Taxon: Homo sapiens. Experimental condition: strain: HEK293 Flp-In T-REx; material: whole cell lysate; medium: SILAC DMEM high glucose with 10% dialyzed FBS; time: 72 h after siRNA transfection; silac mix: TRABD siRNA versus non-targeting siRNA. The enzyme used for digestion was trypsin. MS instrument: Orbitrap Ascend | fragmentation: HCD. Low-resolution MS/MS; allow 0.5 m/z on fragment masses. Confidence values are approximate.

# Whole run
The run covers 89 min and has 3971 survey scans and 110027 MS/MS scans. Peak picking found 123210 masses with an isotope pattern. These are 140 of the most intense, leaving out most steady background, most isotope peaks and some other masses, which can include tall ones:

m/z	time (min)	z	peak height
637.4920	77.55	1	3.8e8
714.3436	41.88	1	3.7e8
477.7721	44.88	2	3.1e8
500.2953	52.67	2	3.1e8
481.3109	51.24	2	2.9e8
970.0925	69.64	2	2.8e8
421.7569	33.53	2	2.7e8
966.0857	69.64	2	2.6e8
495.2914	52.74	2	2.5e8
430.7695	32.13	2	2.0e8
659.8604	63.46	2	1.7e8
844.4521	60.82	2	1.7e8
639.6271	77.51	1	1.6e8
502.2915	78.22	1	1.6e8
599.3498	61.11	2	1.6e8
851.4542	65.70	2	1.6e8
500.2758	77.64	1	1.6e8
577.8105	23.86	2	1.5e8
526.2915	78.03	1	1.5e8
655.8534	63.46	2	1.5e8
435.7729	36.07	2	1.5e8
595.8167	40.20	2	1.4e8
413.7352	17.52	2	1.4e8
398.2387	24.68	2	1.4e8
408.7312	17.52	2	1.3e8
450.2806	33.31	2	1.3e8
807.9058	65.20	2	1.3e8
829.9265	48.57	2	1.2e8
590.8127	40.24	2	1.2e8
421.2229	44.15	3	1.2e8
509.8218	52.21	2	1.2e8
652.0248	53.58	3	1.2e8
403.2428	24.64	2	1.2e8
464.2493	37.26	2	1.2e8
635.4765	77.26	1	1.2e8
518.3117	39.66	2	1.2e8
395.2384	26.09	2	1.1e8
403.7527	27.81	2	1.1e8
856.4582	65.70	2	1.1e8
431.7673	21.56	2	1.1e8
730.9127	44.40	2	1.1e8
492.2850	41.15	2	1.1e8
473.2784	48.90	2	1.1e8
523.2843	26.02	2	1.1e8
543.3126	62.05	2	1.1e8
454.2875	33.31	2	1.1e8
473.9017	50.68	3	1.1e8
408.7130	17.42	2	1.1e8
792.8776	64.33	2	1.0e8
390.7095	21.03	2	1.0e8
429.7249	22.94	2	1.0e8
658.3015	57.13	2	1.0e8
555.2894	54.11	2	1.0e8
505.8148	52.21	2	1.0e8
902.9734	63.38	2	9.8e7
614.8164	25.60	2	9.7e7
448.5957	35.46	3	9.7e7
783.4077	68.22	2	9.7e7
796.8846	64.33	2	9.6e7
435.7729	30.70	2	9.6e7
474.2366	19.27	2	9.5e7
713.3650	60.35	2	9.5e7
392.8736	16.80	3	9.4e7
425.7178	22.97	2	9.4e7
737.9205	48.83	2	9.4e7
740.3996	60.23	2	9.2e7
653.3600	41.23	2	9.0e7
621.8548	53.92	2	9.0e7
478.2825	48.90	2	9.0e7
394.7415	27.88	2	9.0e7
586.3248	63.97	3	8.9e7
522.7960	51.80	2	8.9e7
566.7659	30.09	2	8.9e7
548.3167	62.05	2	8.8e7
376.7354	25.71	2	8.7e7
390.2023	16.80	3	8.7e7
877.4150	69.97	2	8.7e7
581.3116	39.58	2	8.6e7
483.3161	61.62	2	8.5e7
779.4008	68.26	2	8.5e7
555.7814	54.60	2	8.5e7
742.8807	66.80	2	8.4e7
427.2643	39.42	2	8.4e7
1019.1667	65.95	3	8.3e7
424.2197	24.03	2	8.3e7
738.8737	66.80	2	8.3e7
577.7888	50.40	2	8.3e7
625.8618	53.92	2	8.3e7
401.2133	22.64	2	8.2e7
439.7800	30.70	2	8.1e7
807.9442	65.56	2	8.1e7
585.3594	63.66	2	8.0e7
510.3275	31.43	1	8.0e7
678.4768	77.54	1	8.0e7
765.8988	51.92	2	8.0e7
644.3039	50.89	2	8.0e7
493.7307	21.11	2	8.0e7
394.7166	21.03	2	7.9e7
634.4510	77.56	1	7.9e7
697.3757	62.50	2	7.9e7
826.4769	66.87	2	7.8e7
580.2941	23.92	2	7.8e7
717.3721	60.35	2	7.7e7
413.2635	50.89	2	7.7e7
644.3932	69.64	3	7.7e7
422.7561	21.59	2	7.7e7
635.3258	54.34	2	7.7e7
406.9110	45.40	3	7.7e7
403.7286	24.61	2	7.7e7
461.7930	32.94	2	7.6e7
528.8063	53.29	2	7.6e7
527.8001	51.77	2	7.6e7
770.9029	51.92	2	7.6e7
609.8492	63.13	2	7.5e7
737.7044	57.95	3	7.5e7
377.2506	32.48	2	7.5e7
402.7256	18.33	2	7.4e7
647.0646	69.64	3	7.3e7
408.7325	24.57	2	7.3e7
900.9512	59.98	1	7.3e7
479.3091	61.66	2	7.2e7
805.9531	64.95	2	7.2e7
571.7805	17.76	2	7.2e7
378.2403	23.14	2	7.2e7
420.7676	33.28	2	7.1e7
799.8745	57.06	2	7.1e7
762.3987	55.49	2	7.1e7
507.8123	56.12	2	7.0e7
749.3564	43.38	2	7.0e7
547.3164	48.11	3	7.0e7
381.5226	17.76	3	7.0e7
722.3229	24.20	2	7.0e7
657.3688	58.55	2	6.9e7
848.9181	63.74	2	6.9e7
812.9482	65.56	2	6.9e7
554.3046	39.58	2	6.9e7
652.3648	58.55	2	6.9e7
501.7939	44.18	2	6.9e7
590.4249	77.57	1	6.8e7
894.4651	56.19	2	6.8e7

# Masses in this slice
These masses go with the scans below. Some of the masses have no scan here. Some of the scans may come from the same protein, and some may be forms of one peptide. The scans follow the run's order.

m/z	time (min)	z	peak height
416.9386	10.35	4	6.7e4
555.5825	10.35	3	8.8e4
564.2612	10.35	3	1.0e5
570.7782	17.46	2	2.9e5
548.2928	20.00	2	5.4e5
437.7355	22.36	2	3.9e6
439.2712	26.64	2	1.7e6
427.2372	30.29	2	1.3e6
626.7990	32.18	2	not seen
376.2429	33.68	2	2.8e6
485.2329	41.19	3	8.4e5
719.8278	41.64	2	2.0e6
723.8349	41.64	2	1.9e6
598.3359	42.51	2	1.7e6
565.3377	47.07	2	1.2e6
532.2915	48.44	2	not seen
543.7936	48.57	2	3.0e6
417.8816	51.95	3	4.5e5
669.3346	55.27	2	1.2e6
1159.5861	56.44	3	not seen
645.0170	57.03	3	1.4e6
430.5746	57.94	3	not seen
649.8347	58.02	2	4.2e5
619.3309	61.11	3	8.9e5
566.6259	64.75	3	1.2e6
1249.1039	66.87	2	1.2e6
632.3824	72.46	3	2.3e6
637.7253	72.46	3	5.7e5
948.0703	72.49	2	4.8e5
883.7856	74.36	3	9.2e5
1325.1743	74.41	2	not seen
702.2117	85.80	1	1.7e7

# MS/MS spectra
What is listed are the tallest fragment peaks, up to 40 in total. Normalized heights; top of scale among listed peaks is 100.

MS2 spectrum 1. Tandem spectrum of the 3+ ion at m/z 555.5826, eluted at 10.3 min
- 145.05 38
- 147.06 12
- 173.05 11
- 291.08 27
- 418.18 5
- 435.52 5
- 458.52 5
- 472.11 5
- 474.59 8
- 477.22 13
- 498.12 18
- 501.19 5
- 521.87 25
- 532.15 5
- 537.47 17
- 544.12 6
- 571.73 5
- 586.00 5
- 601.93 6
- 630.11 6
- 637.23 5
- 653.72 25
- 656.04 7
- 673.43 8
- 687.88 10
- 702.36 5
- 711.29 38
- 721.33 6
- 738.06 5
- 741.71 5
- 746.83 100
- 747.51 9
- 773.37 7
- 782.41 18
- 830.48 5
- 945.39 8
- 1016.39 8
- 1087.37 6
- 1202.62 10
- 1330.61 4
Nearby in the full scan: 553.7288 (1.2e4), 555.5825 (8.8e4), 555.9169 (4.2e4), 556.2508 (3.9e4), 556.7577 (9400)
Labelled peaks: 145.05 [a2]; 147.06 [y1]; 173.05 [b2]; 291.08 [y3]; 474.59 [y13^3+]; 477.22 [y5]; 498.12 [y14^3+]; 521.87 [y15^3+]; 532.15 [y10^2+]; 537.47 [b10^2+]; 630.11 [b12^2+]; 653.72 [y12^2+]; 687.88 [b13^2+]; 702.36 [y13-H2O^2+]; 711.29 [y13^2+]; 721.33 [y7]; 746.83 [y14^2+]; 773.37 [y15-H2O^2+]; 782.41 [y15^2+]
Best hit: TAADKDRGEEDADGSK (99%)

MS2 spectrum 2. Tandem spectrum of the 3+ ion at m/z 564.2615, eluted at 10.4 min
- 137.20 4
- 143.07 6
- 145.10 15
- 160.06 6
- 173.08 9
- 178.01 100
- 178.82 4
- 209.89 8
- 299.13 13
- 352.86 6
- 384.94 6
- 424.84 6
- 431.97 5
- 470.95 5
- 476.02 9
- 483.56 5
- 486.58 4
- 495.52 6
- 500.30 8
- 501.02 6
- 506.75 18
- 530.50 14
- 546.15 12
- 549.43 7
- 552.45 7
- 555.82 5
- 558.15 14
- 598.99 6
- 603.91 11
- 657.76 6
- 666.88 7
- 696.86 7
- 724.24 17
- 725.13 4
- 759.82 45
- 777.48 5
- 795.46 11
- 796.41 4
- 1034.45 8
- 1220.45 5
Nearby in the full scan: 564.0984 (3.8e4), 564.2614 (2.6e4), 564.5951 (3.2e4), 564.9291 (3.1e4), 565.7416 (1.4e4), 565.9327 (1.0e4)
Compared with scan 1, this peptide measures about 26.04 Da heavier. Recurring here: that scan's b2. Shifted by that mass, divided by the ion's charge: that scan's y12^2+ to 666.88, y13^2+ to 724.24, y14^2+ to 759.82, y15^2+ to 795.46.
Labelled peaks: 137.20 [y1-H2O]; 145.10 [a2]; 173.08 [b2]; 299.13 [y3]; 546.15 [b10^2+]; 598.99 [y11^2+]; 603.91 [b11^2+]; 657.76 [y12-H2O^2+]; 666.88 [y12^2+]; 696.86 [b13^2+]; 724.24 [y13^2+]; 759.82 [y14^2+]; 795.46 [y15^2+]
Best hit: TAADK[Label:13C(6)15N(2)]DR[Label:13C(6)15N(4)]GEEDADGSK[Label:13C(6)15N(2)] (99%)

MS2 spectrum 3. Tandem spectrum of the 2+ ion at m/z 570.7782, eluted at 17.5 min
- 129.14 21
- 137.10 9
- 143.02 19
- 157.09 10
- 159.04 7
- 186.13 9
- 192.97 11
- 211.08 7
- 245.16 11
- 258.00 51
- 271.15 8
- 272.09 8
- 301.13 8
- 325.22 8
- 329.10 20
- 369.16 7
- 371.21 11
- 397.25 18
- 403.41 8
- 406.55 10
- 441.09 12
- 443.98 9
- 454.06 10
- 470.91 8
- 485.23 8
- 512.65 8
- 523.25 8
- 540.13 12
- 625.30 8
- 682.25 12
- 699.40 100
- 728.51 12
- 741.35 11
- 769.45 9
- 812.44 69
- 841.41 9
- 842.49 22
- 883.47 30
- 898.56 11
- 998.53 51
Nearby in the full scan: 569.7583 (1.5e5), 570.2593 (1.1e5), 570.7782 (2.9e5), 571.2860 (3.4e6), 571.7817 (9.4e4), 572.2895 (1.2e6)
Labelled peaks: 143.02 [b2]; 258.00 [b3]; 301.13 [a4]; 329.10 [b4]; 441.09 [y3]; 682.25 [b7-H2O or y5-NH3]; 699.40 [y5]; 812.44 [y6]; 883.47 [y7]; 998.53 [y8]
Best hit: AADALEEQQR[Label:13C(6)15N(4)] (99%)

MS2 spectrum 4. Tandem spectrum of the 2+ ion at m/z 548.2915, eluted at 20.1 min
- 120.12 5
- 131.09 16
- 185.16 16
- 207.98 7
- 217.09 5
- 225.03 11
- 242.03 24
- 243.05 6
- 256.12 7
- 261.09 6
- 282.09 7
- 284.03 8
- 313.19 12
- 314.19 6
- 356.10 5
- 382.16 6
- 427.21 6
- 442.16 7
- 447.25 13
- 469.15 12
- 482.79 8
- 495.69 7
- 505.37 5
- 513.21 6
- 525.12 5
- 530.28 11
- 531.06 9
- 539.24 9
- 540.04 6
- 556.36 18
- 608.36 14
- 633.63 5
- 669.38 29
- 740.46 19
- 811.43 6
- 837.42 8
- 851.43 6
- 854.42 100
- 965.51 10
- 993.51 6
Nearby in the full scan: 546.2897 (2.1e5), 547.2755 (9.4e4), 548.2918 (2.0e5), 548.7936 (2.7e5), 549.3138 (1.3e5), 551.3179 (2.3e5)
Labelled peaks: 185.16 [y1]; 225.03 [b2-NH3]; 242.03 [b2]; 313.19 [y2]; 356.10 [b3]; 427.21 [b4]; 442.16 [y3]; 482.79 [y8-H2O^2+]; 556.36 [y4]; 669.38 [y5]; 740.46 [y6]; 837.42 [y7-NH3]; 854.42 [y7]; 965.51 [y8-NH3]
Best hit: LQNALNEQR[Label:13C(6)15N(4)] (99%)

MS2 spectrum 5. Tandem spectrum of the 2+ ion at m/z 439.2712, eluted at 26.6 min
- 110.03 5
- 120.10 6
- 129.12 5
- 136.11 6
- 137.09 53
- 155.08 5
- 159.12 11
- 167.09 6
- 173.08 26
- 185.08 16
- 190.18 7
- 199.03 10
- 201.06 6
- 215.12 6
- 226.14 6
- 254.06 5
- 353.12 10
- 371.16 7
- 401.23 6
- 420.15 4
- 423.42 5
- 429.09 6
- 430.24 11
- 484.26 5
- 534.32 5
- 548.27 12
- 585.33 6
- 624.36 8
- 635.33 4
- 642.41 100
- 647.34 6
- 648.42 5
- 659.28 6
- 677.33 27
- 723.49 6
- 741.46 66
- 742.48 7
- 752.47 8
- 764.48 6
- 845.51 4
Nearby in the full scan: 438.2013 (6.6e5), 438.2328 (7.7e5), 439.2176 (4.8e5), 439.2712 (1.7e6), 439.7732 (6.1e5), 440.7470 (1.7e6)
Labelled peaks: 159.12 [imm W]; 167.09 [y1-H2O]; 185.08 [y1]; 353.12 [y2-H2O]; 371.16 [y2]; 430.24 [p-H2O^2+]; 484.26 [y3]; 585.33 [y4]; 624.36 [y5-H2O]; 642.41 [y5]; 723.49 [y6-H2O]; 741.46 [y6]; 742.48 [y6 iso1]
Best hit: K[Label:13C(6)15N(2)]VGTLWR[Label:13C(6)15N(4)] (99%)

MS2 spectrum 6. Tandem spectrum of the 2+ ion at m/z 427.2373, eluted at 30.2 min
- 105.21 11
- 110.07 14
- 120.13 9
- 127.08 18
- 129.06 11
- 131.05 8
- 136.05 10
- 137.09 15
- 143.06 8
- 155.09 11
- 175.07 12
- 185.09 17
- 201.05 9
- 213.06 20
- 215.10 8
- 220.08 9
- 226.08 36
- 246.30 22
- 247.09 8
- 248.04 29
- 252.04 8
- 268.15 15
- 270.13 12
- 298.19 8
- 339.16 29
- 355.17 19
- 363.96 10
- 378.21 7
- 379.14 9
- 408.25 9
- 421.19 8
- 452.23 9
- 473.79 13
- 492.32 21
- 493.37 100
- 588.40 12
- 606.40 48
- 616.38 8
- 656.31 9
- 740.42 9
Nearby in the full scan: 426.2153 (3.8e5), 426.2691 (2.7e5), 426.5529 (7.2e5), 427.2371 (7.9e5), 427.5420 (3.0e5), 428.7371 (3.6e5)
Labelled peaks: 137.09 [y1-H2O]; 155.09 [y1]; 220.08 [a2]; 248.04 [b2]; 268.15 [y2]; 378.21 [y3-H2O]; 493.37 [y4]; 606.40 [y5]
Best hit: SC[Carbamidomethyl]LPQIK[Label:13C(6)15N(2)] (98%)

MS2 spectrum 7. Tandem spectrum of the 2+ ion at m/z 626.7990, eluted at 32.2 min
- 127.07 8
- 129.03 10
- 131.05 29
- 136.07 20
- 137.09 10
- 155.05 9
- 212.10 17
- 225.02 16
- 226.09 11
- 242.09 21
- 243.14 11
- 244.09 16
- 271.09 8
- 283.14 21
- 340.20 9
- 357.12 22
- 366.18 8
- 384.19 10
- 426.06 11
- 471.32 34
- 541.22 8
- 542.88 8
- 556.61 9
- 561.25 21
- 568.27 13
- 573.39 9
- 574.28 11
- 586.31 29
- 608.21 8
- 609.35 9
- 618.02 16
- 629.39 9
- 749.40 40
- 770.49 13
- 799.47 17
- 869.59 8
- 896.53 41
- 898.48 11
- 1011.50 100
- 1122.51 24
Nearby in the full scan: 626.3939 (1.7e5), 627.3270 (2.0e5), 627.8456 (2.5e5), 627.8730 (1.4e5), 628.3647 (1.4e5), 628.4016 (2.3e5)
Labelled peaks: 136.07 [imm Y]; 155.05 [y1]; 212.10 [y2]; 225.02 [b2-NH3]; 242.09 [b2]; 283.14 [y3]; 340.20 [b3-NH3]; 357.12 [b3]; 366.18 [y4-H2O or y7-H2O^2+]; 384.19 [y4]; 471.32 [y5]; 561.25 [y10-H2O^2+]; 568.27 [y6-H2O]; 586.31 [y6]; 618.02 [p-H2O^2+]; 749.40 [y7]; 896.53 [y8]; 1011.50 [y9]; 1122.51 [y10-NH3]
Best hit: LQDFYDSTAGK[Label:13C(6)15N(2)] (99%)

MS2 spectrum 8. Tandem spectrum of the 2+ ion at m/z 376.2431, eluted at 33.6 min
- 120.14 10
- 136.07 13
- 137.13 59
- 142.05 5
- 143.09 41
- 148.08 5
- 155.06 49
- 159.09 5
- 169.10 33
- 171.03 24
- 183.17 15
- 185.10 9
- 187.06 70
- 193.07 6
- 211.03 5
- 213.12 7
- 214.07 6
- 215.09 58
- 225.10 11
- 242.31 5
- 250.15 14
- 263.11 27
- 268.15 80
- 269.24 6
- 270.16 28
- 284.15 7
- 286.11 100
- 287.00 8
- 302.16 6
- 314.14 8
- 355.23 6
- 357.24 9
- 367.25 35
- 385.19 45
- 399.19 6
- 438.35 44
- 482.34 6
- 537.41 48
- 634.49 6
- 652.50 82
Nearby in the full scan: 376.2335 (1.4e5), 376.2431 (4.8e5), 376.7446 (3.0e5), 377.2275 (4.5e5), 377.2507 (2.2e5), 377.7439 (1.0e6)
Labelled peaks: 137.13 [y1-H2O]; 155.06 [y1]; 187.06 [a2]; 215.09 [b2]; 250.15 [y2-H2O]; 268.15 [y2]; 286.11 [a3]; 314.14 [b3]; 357.24 [a4]; 385.19 [b4]; 438.35 [y4]; 537.41 [y5]; 634.49 [y6-H2O]; 652.50 [y6]
Best hit: VDVAVLK[Label:13C(6)15N(2)] (99%)

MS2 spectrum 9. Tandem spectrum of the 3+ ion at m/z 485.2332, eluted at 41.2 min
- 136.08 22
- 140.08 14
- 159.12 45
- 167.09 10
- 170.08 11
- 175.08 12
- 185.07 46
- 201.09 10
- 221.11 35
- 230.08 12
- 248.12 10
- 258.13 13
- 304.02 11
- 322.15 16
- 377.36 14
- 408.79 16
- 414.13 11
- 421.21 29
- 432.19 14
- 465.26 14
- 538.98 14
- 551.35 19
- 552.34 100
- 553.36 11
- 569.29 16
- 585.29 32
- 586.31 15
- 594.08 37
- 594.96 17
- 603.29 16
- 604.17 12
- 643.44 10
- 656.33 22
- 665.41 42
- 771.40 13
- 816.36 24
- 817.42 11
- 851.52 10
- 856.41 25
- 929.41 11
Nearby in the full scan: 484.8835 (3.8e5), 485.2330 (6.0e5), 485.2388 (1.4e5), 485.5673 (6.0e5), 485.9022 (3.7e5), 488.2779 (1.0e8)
Labelled peaks: 159.12 [imm W]; 167.09 [y1-H2O]; 185.07 [y1]; 230.08 [b2]; 322.15 [y2]; 414.13 [b4-H2O]; 421.21 [y3]; 432.19 [b4]; 552.34 [y4]; 553.36 [y4 iso1]; 569.29 [y9^2+]; 603.29 [b6]; 665.41 [y5]; 851.52 [y6]
Best hit: QTSDGNWLMVHR[Label:13C(6)15N(4)] (99%)

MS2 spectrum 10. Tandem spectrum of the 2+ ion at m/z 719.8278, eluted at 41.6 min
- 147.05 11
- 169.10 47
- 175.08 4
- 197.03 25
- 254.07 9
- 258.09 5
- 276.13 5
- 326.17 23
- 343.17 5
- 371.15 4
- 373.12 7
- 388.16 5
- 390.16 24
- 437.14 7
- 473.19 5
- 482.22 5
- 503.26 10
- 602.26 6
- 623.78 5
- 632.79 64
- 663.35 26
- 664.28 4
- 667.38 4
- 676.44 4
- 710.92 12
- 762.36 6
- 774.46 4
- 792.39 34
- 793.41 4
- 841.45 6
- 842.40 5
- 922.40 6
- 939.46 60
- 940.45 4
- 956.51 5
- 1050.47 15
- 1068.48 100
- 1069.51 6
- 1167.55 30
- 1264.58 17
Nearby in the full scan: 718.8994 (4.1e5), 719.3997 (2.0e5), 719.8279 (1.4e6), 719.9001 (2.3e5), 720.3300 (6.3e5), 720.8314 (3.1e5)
Labelled peaks: 147.05 [a2 or y1]; 175.08 [b2]; 254.07 [b3-H2O]; 258.09 [y2-H2O]; 276.13 [y2]; 343.17 [a4]; 371.15 [b4]; 373.12 [y3-NH3]; 390.16 [y3]; 482.22 [b5-H2O]; 503.26 [y4]; 623.78 [y10-H2O^2+]; 632.79 [y10^2+]; 663.35 [y5]; 664.28 [y5 iso1]; 667.38 [y11-H2O^2+]; 676.44 [y11^2+]; 710.92 [p-H2O^2+]; 774.46 [y6-H2O]; 792.39 [y6]; 793.41 [y6 iso1]; 922.40 [y7-NH3]; 939.46 [y7]; 940.45 [y7 iso1]; 1050.47 [y8-H2O]; 1068.48 [y8]; 1069.51 [y8 iso1]; 1167.55 [y9]; 1264.58 [y10]
Best hit: SSPVEFEC[Carbamidomethyl]INEK (99%)

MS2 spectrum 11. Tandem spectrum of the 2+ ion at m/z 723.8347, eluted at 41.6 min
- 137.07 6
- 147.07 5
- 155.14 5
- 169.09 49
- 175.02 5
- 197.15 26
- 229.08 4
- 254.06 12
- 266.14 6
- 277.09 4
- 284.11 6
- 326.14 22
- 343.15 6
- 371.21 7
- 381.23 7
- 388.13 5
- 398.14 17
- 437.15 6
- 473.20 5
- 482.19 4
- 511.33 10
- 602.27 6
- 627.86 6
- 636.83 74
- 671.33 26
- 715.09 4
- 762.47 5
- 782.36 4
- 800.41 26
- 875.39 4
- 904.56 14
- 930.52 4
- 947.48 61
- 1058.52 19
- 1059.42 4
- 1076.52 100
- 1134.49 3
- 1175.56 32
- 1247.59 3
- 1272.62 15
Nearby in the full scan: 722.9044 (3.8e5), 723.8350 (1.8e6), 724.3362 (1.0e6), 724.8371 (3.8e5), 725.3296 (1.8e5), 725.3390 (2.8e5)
Against scan 10, this peptide measures about 8.01 Da heavier. Shared peaks include that scan's b2 and b4. Shifted by that mass: scan 10's y2 to 284.11, y3 to 398.14, y4 to 511.33, y5 to 671.33, y6 to 800.41.
Labelled peaks: 137.07 [y1-H2O]; 147.07 [a2]; 155.14 [y1]; 175.02 [b2]; 254.06 [b3-H2O]; 266.14 [y2-H2O]; 284.11 [y2]; 343.15 [a4]; 371.21 [b4]; 381.23 [y3-NH3]; 398.14 [y3]; 482.19 [b5-H2O]; 511.33 [y4]; 627.86 [y10-H2O^2+]; 636.83 [y10^2+]; 671.33 [y5]; 715.09 [p-H2O^2+]; 782.36 [y6-H2O]; 800.41 [y6]; 930.52 [y7-NH3]; 947.48 [y7]; 1058.52 [y8-H2O]; 1076.52 [y8]; 1175.56 [y9]; 1272.62 [y10]
Best hit: SSPVEFEC[Carbamidomethyl]INEK[Label:13C(6)15N(2)] (99%)

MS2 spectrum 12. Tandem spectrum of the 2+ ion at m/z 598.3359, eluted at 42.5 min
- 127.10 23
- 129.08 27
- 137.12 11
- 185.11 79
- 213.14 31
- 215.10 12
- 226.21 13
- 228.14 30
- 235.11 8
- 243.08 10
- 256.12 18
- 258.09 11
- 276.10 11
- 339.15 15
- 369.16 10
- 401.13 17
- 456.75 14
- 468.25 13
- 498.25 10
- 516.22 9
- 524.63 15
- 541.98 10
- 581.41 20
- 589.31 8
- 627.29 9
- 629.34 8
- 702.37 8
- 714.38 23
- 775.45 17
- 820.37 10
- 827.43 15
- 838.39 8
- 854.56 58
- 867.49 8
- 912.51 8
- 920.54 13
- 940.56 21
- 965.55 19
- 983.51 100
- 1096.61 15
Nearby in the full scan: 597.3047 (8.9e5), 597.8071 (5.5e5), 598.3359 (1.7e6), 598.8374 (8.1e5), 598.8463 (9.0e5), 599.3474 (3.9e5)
Labelled peaks: 137.12 [y1-H2O]; 185.11 [a2]; 213.14 [b2]; 226.21 [y2]; 339.15 [y3]; 468.25 [y4]; 581.41 [y5]; 589.31 [p-H2O^2+]; 854.56 [y8]; 965.55 [y9-H2O]; 983.51 [y9]; 1096.61 [y10]
Best hit: VLEGSELELAK[Label:13C(6)15N(2)] (99%)

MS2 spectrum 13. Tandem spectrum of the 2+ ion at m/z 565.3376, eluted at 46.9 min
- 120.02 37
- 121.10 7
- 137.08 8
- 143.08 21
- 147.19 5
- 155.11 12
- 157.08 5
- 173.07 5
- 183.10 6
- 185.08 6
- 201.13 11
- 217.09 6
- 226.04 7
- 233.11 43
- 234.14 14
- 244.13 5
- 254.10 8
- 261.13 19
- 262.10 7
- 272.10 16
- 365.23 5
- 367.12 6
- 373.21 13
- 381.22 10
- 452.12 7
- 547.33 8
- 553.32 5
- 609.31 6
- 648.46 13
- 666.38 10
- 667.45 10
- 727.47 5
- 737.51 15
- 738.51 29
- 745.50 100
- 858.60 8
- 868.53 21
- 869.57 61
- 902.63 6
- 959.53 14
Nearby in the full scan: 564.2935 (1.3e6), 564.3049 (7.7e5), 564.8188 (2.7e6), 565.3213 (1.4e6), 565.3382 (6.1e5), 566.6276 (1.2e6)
Labelled peaks: 137.08 [y1-H2O]; 155.11 [y1]; 173.07 [a2]; 183.10 [b2-H2O]; 201.13 [b2]; 244.13 [a3]; 254.10 [b3-H2O]; 272.10 [b3]; 365.23 [y3]; 367.12 [b4-H2O]; 373.21 [y7^2+]; 648.46 [y6]; 727.47 [y7-H2O]; 745.50 [y7]; 858.60 [y8]
Best hit: EAALPPVSPLK[Label:13C(6)15N(2)] (99%)

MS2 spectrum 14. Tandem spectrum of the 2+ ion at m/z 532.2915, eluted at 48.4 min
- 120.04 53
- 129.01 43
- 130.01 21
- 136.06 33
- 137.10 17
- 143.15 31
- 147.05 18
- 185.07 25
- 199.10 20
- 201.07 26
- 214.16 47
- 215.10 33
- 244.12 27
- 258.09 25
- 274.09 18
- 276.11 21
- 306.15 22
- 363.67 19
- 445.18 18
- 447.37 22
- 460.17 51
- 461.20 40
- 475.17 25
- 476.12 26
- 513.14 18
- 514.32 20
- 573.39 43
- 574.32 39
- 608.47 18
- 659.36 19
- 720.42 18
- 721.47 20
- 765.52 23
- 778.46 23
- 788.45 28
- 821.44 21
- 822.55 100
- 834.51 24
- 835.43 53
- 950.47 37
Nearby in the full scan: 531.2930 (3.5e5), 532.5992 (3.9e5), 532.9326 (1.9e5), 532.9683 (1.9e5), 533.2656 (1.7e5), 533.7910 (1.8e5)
Labelled peaks: 120.04 [imm F]; 129.01 [y1-H2O]; 147.05 [y1]; 201.07 [a2]; 258.09 [y2-H2O]; 276.11 [y2]; 574.32 [y4]; 721.47 [y5]; 788.45 [b6]; 835.43 [y6]; 950.47 [y7]
Best hit: IDNFLK[Carbamidomethyl]EK (90%)

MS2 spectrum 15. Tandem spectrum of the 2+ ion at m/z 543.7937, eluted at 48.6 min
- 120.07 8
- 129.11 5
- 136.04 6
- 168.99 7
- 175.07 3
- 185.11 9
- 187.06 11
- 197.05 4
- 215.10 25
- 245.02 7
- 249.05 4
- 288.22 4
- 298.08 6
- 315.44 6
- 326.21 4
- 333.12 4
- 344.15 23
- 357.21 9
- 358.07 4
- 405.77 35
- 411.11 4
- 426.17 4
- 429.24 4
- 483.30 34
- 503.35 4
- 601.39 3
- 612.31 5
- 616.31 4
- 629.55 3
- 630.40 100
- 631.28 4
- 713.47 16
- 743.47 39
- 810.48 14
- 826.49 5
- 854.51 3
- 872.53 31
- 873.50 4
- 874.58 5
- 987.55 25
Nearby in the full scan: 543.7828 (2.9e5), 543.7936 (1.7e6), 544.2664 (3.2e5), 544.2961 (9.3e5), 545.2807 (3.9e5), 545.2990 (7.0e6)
Labelled peaks: 120.07 [imm F]; 185.11 [y1]; 187.06 [a2]; 197.05 [b2-H2O]; 215.10 [b2]; 298.08 [y2]; 326.21 [b3-H2O]; 344.15 [b3]; 426.17 [y3]; 429.24 [a4]; 483.30 [y4]; 612.31 [y5-H2O]; 630.40 [y5]; 631.28 [y5 iso1]; 743.47 [y6]; 854.51 [y7-H2O]; 872.53 [y7]; 873.50 [y7 iso1]; 987.55 [y8]
Best hit: VDEIFGQLR[Label:13C(6)15N(4)] (99%)

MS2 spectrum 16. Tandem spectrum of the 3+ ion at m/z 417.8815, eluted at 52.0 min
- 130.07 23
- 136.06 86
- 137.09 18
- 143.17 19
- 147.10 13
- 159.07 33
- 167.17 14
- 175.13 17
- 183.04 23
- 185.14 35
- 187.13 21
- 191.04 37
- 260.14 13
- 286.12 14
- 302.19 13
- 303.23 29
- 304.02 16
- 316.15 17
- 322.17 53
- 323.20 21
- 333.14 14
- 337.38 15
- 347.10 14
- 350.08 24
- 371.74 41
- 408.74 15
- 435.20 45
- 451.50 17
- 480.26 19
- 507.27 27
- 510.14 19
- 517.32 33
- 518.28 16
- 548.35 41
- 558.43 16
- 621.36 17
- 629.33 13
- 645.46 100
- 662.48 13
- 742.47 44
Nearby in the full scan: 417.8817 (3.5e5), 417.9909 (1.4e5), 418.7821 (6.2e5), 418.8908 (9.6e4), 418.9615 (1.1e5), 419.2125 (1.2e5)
Labelled peaks: 136.06 [imm Y]; 159.07 [imm W]; 185.14 [y1]; 322.17 [y2]; 350.08 [b2]; 371.74 [y6^2+]; 435.20 [y3]; 510.14 [b3]; 548.35 [y4]; 645.46 [y5]; 742.47 [y6]
Best hit: YWC[Carbamidomethyl]PPLLHR[Label:13C(6)15N(4)] (99%)

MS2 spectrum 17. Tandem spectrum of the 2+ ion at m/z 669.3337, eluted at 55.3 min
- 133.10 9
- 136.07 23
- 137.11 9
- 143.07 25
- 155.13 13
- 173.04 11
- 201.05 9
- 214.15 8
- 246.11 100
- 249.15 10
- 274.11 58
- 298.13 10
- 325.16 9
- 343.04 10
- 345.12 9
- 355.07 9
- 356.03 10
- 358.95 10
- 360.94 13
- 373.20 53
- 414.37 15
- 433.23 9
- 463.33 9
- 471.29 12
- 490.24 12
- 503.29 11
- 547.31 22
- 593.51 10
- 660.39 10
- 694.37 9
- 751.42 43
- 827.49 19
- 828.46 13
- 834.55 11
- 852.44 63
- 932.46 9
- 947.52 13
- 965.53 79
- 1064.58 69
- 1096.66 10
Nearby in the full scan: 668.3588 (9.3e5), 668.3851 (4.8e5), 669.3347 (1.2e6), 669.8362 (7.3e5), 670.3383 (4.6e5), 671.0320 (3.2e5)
Labelled peaks: 133.10 [a1]; 136.07 [imm Y]; 155.13 [y1]; 246.11 [a2]; 274.11 [b2]; 345.12 [a3]; 373.20 [b3]; 433.23 [y3]; 490.24 [y4]; 547.31 [y5]; 660.39 [p-H2O^2+]; 694.37 [y6]; 751.42 [y7]; 852.44 [y8]; 947.52 [y9-H2O]; 965.53 [y9]; 1064.58 [y10]
Best hit: C[Carbamidomethyl]LVLTGFGGYDK[Label:13C(6)15N(2)] (99%)

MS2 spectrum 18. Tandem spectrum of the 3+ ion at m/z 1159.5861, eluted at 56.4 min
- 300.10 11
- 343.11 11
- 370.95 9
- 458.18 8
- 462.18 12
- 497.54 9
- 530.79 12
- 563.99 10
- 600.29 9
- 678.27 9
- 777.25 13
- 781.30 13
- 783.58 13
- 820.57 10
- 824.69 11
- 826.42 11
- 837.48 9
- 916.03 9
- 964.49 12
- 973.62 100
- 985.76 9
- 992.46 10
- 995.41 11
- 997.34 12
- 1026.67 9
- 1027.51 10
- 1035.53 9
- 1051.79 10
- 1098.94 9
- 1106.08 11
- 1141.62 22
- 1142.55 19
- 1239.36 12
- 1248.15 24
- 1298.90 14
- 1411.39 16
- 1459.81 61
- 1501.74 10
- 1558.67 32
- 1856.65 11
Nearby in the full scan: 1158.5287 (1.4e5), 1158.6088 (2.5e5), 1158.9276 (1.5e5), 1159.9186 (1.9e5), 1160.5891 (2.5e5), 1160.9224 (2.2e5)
Labelled peaks: 300.10 [y2]; 343.11 [b4-H2O]; 458.18 [b5]; 530.79 [y9^2+]; 678.27 [y5]; 777.25 [y6]; 837.48 [b18-H2O^2+]; 964.49 [b10-H2O]; 973.62 [y28^3+]; 1106.08 [y20^2+]; 1141.62 [y10-H2O]; 1142.55 [y10-H2O iso1]; 1248.15 [y24^2+]; 1298.90 [y25^2+]; 1411.39 [y27^2+]; 1459.81 [y28^2+]; 1501.74 [y29-NH3^2+ or y29-H2O^2+]; 1558.67 [y30^2+]; 1856.65 [y17]
Best hit: TASTPTPPQTGGGLEPQANGETPQVAVIVR[Label:13C(6)15N(4)]PDDR[Label:13C(6)15N(4)] (90%)

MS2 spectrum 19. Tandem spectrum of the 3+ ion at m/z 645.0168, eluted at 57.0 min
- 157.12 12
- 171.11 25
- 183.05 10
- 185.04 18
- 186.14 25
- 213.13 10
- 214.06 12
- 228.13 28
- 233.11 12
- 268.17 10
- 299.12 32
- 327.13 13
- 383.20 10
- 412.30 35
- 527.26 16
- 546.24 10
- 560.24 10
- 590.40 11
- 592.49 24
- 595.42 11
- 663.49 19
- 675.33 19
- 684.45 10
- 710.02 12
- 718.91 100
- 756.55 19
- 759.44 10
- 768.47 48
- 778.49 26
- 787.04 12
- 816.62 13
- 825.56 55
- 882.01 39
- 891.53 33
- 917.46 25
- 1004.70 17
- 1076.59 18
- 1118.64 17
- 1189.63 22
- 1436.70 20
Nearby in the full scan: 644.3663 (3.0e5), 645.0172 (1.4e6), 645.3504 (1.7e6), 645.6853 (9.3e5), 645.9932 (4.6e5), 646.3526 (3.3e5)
Labelled peaks: 171.11 [b2]; 299.12 [y3]; 412.30 [y4]; 527.26 [y5]; 560.24 [y10^2+]; 595.42 [y11^2+]; 663.49 [y6]; 675.33 [y12^2+]; 710.02 [y13-H2O^2+]; 718.91 [y13^2+]; 759.44 [y14-H2O^2+]; 768.47 [y14^2+]; 778.49 [y7]; 816.62 [y15-H2O^2+]; 825.56 [y15^2+]; 882.01 [y16^2+]; 891.53 [y8]; 917.46 [y17^2+]; 1004.70 [y9]; 1118.64 [y10]; 1189.63 [y11]; 1436.70 [y13]
Best hit: VALNVSC[Carbamidomethyl]ANLLDK[Label:13C(6)15N(2)]DIGSK[Label:13C(6)15N(2)] (99%)

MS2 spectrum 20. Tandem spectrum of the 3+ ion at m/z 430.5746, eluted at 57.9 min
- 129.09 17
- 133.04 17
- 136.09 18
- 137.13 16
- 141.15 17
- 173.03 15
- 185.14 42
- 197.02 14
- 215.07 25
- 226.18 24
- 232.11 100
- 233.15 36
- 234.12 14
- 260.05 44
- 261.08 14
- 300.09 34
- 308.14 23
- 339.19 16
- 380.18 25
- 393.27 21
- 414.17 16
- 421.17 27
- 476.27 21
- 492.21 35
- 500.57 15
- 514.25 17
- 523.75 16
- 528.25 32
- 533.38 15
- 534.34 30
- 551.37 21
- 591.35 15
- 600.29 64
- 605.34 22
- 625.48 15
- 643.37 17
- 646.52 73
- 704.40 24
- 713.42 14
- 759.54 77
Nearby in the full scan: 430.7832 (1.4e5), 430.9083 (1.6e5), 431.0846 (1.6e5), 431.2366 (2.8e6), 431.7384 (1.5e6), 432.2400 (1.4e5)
Labelled peaks: 173.03 [b2]; 226.18 [y2]; 339.19 [y3]; 380.18 [y7^2+]; 414.17 [b4-H2O]; 476.27 [y4 or b9^2+]; 646.52 [y6]; 759.54 [y7]
Best hit: DGVC[Carbamidomethyl]VLGLHLAK[Label:13C(6)15N(2)] (99%)

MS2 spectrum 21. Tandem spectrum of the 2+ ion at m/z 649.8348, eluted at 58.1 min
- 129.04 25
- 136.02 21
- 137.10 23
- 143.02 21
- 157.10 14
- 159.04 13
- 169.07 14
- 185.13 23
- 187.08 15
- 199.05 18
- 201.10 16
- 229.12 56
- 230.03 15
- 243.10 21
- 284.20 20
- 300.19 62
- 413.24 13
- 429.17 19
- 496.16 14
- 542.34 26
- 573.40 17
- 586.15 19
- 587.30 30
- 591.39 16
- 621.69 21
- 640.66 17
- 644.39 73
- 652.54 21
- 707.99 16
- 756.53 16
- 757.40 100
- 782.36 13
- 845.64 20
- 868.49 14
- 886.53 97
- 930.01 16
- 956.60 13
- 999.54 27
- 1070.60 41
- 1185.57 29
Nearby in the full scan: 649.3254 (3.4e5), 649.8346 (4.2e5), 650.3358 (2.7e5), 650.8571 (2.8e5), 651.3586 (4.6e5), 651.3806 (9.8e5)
Labelled peaks: 185.13 [y1]; 201.10 [a2]; 229.12 [b2]; 284.20 [y2]; 300.19 [b3]; 413.24 [y3 or b4]; 542.34 [b5]; 573.40 [y4]; 644.39 [y5]; 757.40 [y6]; 868.49 [b8-H2O or y7-H2O]; 886.53 [y7]; 999.54 [y8]; 1070.60 [y9]; 1185.57 [y10]
Best hit: LDALEIAC[Carbamidomethyl]EVR[Label:13C(6)15N(4)] (99%)

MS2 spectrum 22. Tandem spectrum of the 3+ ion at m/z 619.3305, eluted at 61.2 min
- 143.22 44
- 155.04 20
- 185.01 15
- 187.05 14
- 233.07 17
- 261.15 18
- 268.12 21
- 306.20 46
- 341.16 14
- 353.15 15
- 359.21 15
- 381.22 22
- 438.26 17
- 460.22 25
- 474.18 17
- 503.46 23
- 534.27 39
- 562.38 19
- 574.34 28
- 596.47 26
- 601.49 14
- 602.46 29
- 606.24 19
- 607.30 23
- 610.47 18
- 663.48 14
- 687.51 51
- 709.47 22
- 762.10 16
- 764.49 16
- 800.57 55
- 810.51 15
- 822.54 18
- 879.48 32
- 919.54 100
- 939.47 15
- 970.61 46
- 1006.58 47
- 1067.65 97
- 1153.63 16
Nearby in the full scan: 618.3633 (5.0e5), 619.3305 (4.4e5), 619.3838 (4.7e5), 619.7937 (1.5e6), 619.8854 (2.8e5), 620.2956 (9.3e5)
Labelled peaks: 143.22 [a1]; 306.20 [a2]; 574.34 [b10^2+]; 596.47 [y5]; 709.47 [y6]; 762.10 [y14^2+]; 822.54 [y7]; 919.54 [y8]; 1006.58 [y9]; 1153.63 [y10]
Best hit: [Carbamidomethyl]-LYGPTNFSPIINHVAR (30%); else anything else (70%)

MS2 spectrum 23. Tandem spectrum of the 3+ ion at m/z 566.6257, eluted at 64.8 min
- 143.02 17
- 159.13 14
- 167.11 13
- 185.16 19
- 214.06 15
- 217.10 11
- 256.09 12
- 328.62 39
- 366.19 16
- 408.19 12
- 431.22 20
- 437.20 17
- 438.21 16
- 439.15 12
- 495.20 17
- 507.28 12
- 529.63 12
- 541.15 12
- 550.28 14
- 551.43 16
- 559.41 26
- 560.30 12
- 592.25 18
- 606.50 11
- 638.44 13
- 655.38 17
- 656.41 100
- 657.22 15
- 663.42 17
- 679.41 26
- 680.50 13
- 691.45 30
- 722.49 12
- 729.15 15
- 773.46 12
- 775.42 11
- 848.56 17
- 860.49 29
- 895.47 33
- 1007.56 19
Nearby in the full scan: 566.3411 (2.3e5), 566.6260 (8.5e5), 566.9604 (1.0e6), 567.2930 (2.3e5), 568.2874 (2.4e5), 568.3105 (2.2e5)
Labelled peaks: 167.11 [y1-H2O]; 185.16 [y1]; 328.62 [y5^2+]; 366.19 [b3]; 431.22 [y3 or y7^2+]; 495.20 [b4]; 559.41 [y4]; 560.30 [y4 iso1]; 592.25 [b5]; 638.44 [y5-H2O]; 656.41 [y5]; 657.22 [y5 iso1]; 663.42 [a6]; 691.45 [b6]; 860.49 [y7]; 895.47 [b8]; 1007.56 [y8]
Best hit: EHVEPVFGFPQFVR[Label:13C(6)15N(4)] (99%)

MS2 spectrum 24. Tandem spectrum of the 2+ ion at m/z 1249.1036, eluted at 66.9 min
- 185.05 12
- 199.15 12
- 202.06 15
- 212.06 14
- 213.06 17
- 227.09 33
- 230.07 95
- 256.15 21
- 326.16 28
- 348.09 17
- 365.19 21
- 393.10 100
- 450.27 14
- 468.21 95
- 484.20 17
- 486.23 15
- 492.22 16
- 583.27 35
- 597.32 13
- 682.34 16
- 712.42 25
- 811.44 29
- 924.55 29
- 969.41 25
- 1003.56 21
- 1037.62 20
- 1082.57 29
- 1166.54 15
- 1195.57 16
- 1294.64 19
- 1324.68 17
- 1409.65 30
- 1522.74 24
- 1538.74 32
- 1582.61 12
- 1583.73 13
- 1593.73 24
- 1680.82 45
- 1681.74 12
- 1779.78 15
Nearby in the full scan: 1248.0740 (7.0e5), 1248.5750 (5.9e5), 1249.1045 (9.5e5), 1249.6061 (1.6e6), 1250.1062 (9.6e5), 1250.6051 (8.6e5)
Labelled peaks: 202.06 [a2]; 212.06 [b2-H2O]; 213.06 [b2-NH3]; 230.07 [b2]; 256.15 [y2]; 365.19 [a3]; 393.10 [b3]; 450.27 [y4-H2O]; 468.21 [y4]; 492.22 [b4]; 583.27 [y5]; 682.34 [y6]; 811.44 [y7]; 924.55 [y8]; 1003.56 [y18^2+]; 1037.62 [y9]; 1166.54 [y10]; 1294.64 [y11]; 1409.65 [y12]; 1522.74 [y13]; 1593.73 [y14]; 1680.82 [y15]; 1681.74 [y15 iso1]; 1779.78 [y16]
Best hit: DNYVPEVSALDQEIIEVDPDTK[Label:13C(6)15N(2)] (99%)

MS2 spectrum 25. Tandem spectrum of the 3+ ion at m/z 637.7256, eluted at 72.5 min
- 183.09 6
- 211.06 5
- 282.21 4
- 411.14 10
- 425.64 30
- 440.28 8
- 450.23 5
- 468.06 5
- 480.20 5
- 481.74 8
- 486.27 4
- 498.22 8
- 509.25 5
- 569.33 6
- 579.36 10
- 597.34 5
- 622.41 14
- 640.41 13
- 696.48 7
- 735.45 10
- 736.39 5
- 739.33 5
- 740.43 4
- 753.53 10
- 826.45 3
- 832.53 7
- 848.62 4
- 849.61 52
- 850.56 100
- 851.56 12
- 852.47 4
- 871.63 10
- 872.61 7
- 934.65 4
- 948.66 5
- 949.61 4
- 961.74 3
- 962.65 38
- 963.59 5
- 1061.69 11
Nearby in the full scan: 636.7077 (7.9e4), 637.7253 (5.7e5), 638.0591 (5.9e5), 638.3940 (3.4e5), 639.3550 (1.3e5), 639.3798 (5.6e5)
Labelled peaks: 425.64 [b8^2+ or y8^2+]; 440.28 [y4]; 481.74 [b9^2+]; 509.25 [b5]; 569.33 [y5]; 622.41 [b6]; 640.41 [y6]; 735.45 [b7]; 736.39 [b7 iso1]; 753.53 [y7]; 849.61 [b8]; 850.56 [y8]; 851.56 [y8 iso1]; 962.65 [b9]; 963.59 [b9 iso1]; 1061.69 [b10]
Best hit: K[Label:13C(6)15N(2)]PFGAILNLVPLAESVVK[Label:13C(6)15N(2)] (99%)

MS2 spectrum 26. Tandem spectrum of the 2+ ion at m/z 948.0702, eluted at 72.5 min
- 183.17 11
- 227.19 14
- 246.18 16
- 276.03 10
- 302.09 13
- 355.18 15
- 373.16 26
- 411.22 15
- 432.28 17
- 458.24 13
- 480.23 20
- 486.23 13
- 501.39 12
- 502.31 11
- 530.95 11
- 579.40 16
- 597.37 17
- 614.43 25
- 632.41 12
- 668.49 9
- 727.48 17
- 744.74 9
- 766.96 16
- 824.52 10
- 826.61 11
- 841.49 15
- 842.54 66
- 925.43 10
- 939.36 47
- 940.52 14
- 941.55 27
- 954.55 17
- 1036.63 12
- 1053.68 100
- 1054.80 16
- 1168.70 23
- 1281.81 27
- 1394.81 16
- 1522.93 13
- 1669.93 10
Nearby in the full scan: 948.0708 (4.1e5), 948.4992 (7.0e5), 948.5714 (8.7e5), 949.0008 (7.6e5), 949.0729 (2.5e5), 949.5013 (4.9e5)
Labelled peaks: 246.18 [y2]; 355.18 [b3-H2O]; 373.16 [b3]; 432.28 [y4]; 501.39 [b5]; 597.37 [b6-NH3]; 614.43 [b6]; 632.41 [y6]; 727.48 [b7]; 824.52 [b8-NH3 or y8-H2O]; 826.61 [y16-H2O^2+]; 841.49 [b8]; 842.54 [y8]; 939.36 [p-H2O^2+]; 941.55 [y9]; 954.55 [b9]; 1036.63 [b10-NH3 or y10-H2O]; 1053.68 [b10]; 1168.70 [y11]; 1281.81 [y12]; 1394.81 [y13]; 1522.93 [y15]; 1669.93 [y16]
Best hit: KPFGAILNLVPLAESVVK (99%)

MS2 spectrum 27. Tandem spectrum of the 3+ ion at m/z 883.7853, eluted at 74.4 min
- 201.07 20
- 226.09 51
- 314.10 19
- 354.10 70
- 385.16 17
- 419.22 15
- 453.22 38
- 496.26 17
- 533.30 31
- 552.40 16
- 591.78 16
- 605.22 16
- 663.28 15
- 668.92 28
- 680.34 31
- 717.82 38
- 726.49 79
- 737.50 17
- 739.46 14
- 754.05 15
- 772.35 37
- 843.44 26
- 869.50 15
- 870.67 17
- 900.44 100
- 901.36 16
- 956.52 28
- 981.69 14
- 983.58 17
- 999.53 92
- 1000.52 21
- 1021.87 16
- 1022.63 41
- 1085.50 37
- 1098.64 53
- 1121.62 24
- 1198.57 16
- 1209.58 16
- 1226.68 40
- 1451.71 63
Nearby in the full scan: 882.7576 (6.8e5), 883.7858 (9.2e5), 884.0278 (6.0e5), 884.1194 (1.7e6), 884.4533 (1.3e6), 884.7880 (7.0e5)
Labelled peaks: 201.07 [b2]; 314.10 [b3]; 385.16 [b4]; 419.22 [y3]; 496.26 [b5-NH3]; 533.30 [y4]; 663.28 [y5-NH3]; 668.92 [y11-H2O^2+]; 680.34 [y5]; 726.49 [y12^2+]; 772.35 [b7]; 843.44 [y6]; 900.44 [y7]; 901.36 [y7 iso1]; 956.52 [b9]; 999.53 [y8]; 1000.52 [y8 iso1]; 1085.50 [b10]; 1098.64 [y9]; 1198.57 [b11]; 1209.58 [y10-NH3]; 1226.68 [y10]; 1451.71 [y12]
Best hit: EALAQC[Carbamidomethyl]VLAEIPQQVVGYFNTYK[Label:13C(6)15N(2)] (99%)

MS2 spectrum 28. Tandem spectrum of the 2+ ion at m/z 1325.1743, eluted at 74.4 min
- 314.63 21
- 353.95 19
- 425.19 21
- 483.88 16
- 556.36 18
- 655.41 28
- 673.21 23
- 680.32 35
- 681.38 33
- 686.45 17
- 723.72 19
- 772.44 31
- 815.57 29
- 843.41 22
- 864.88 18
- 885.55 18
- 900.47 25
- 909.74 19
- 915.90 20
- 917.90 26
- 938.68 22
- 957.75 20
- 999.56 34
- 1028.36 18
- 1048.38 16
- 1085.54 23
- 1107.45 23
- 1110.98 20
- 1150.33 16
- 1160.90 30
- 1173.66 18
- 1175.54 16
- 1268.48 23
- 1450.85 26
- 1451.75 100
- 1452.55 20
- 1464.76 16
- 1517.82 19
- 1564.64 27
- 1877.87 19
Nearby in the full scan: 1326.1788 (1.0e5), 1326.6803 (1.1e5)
The same neutral mass as scan 27, in a different charge state and at about the same time. Recurring here: that scan's b7, b10, y5, y6, y7, y8 and y12.
Labelled peaks: 655.41 [b6-H2O]; 673.21 [b6]; 680.32 [y5]; 772.44 [b7]; 843.41 [y6]; 885.55 [b8]; 900.47 [y7]; 999.56 [y8]; 1085.54 [b10]; 1451.75 [y12]; 1452.55 [y12 iso1]; 1564.64 [y13]; 1877.87 [y16]
Best hit: EALAQC[Carbamidomethyl]VLAEIPQQVVGYFNTYK[Label:13C(6)15N(2)] (90%)

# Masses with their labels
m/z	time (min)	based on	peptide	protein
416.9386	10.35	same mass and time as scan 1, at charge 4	TAADKDRGEEDADGSK	EIF4G1
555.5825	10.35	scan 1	TAADKDRGEEDADGSK	EIF4G1
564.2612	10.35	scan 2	TAADK[Label:13C(6)15N(2)]DR[Label:13C(6)15N(4)]GEEDADGSK[Label:13C(6)15N(2)]	EIF4G1
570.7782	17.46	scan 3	AADALEEQQR[Label:13C(6)15N(4)]	NUMA1
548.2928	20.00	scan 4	LQNALNEQR[Label:13C(6)15N(4)]	NUMA1
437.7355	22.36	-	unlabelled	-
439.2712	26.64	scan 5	K[Label:13C(6)15N(2)]VGTLWR[Label:13C(6)15N(4)]	EIF4G1
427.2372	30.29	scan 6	SC[Carbamidomethyl]LPQIK[Label:13C(6)15N(2)]	CPNE3
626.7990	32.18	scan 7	LQDFYDSTAGK[Label:13C(6)15N(2)]	HDDC2
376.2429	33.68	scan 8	VDVAVLK[Label:13C(6)15N(2)]	EIF4G1
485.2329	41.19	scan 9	QTSDGNWLMVHR[Label:13C(6)15N(4)]	CPNE3
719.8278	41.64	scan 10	SSPVEFEC[Carbamidomethyl]INEK	CPNE3
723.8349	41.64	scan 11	SSPVEFEC[Carbamidomethyl]INEK[Label:13C(6)15N(2)]	CPNE3
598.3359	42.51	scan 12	VLEGSELELAK[Label:13C(6)15N(2)]	NUMA1
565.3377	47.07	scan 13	EAALPPVSPLK[Label:13C(6)15N(2)]	EIF4G1
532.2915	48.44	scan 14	IDNFLK[Carbamidomethyl]EK	IFNK
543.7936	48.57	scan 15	VDEIFGQLR[Label:13C(6)15N(4)]	GAR1
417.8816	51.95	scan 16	YWC[Carbamidomethyl]PPLLHR[Label:13C(6)15N(4)]	NUP188
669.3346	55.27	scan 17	C[Carbamidomethyl]LVLTGFGGYDK[Label:13C(6)15N(2)]	VAT1
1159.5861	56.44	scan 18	TASTPTPPQTGGGLEPQANGETPQVAVIVR[Label:13C(6)15N(4)]PDDR[Label:13C(6)15N(4)]	EIF4G1
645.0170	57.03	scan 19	VALNVSC[Carbamidomethyl]ANLLDK[Label:13C(6)15N(2)]DIGSK[Label:13C(6)15N(2)]	CPNE3
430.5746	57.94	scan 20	DGVC[Carbamidomethyl]VLGLHLAK[Label:13C(6)15N(2)]	NUP188
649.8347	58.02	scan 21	LDALEIAC[Carbamidomethyl]EVR[Label:13C(6)15N(4)]	CC2D1A
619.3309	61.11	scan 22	[Carbamidomethyl]-LYGPTNFSPIINHVAR (only a guess)	CPNE3, if the peptide is right
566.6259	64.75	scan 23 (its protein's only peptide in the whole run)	EHVEPVFGFPQFVR[Label:13C(6)15N(4)]	RNASEH2A (rests on one peptide)
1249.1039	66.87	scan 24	DNYVPEVSALDQEIIEVDPDTK[Label:13C(6)15N(2)]	RPS17
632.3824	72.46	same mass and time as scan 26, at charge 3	KPFGAILNLVPLAESVVK	TK1
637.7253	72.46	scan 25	K[Label:13C(6)15N(2)]PFGAILNLVPLAESVVK[Label:13C(6)15N(2)]	TK1
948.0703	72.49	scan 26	KPFGAILNLVPLAESVVK	TK1
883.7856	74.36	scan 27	EALAQC[Carbamidomethyl]VLAEIPQQVVGYFNTYK[Label:13C(6)15N(2)]	CPNE3
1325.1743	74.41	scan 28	EALAQC[Carbamidomethyl]VLAEIPQQVVGYFNTYK[Label:13C(6)15N(2)]	CPNE3
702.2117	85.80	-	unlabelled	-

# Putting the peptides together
- Scans 1, 2, 5, 8, 13 and 18: 5 peptides of Eukaryotic translation initiation factor 4 gamma 1 (EIF4G1, Q04637). These scans cover residues 202-235, 741-756, 1224-1234, 1391-1397 and 1499-1505 of its 1599 residues.
- Scans 3, 4 and 12: 3 peptides of Nuclear mitotic apparatus protein 1 (NUMA1, Q14980). These scans cover residues 87-97, 725-734 and 1034-1042 of its 2115 residues.
- Scans 6, 9, 10, 11, 19, 27 and 28: 5 peptides of Copine-3 (CPNE3, O75131). These scans cover residues 9-26, 168-179, 242-253, 384-390 and 501-523 of its 537 residues. Scan 22 may belong here too.
- Scans 16 and 20: 2 peptides of Nucleoporin NUP188 (NUP188, Q5SRE5). These scans cover residues 974-982 and 1280-1291 of its 1749 residues.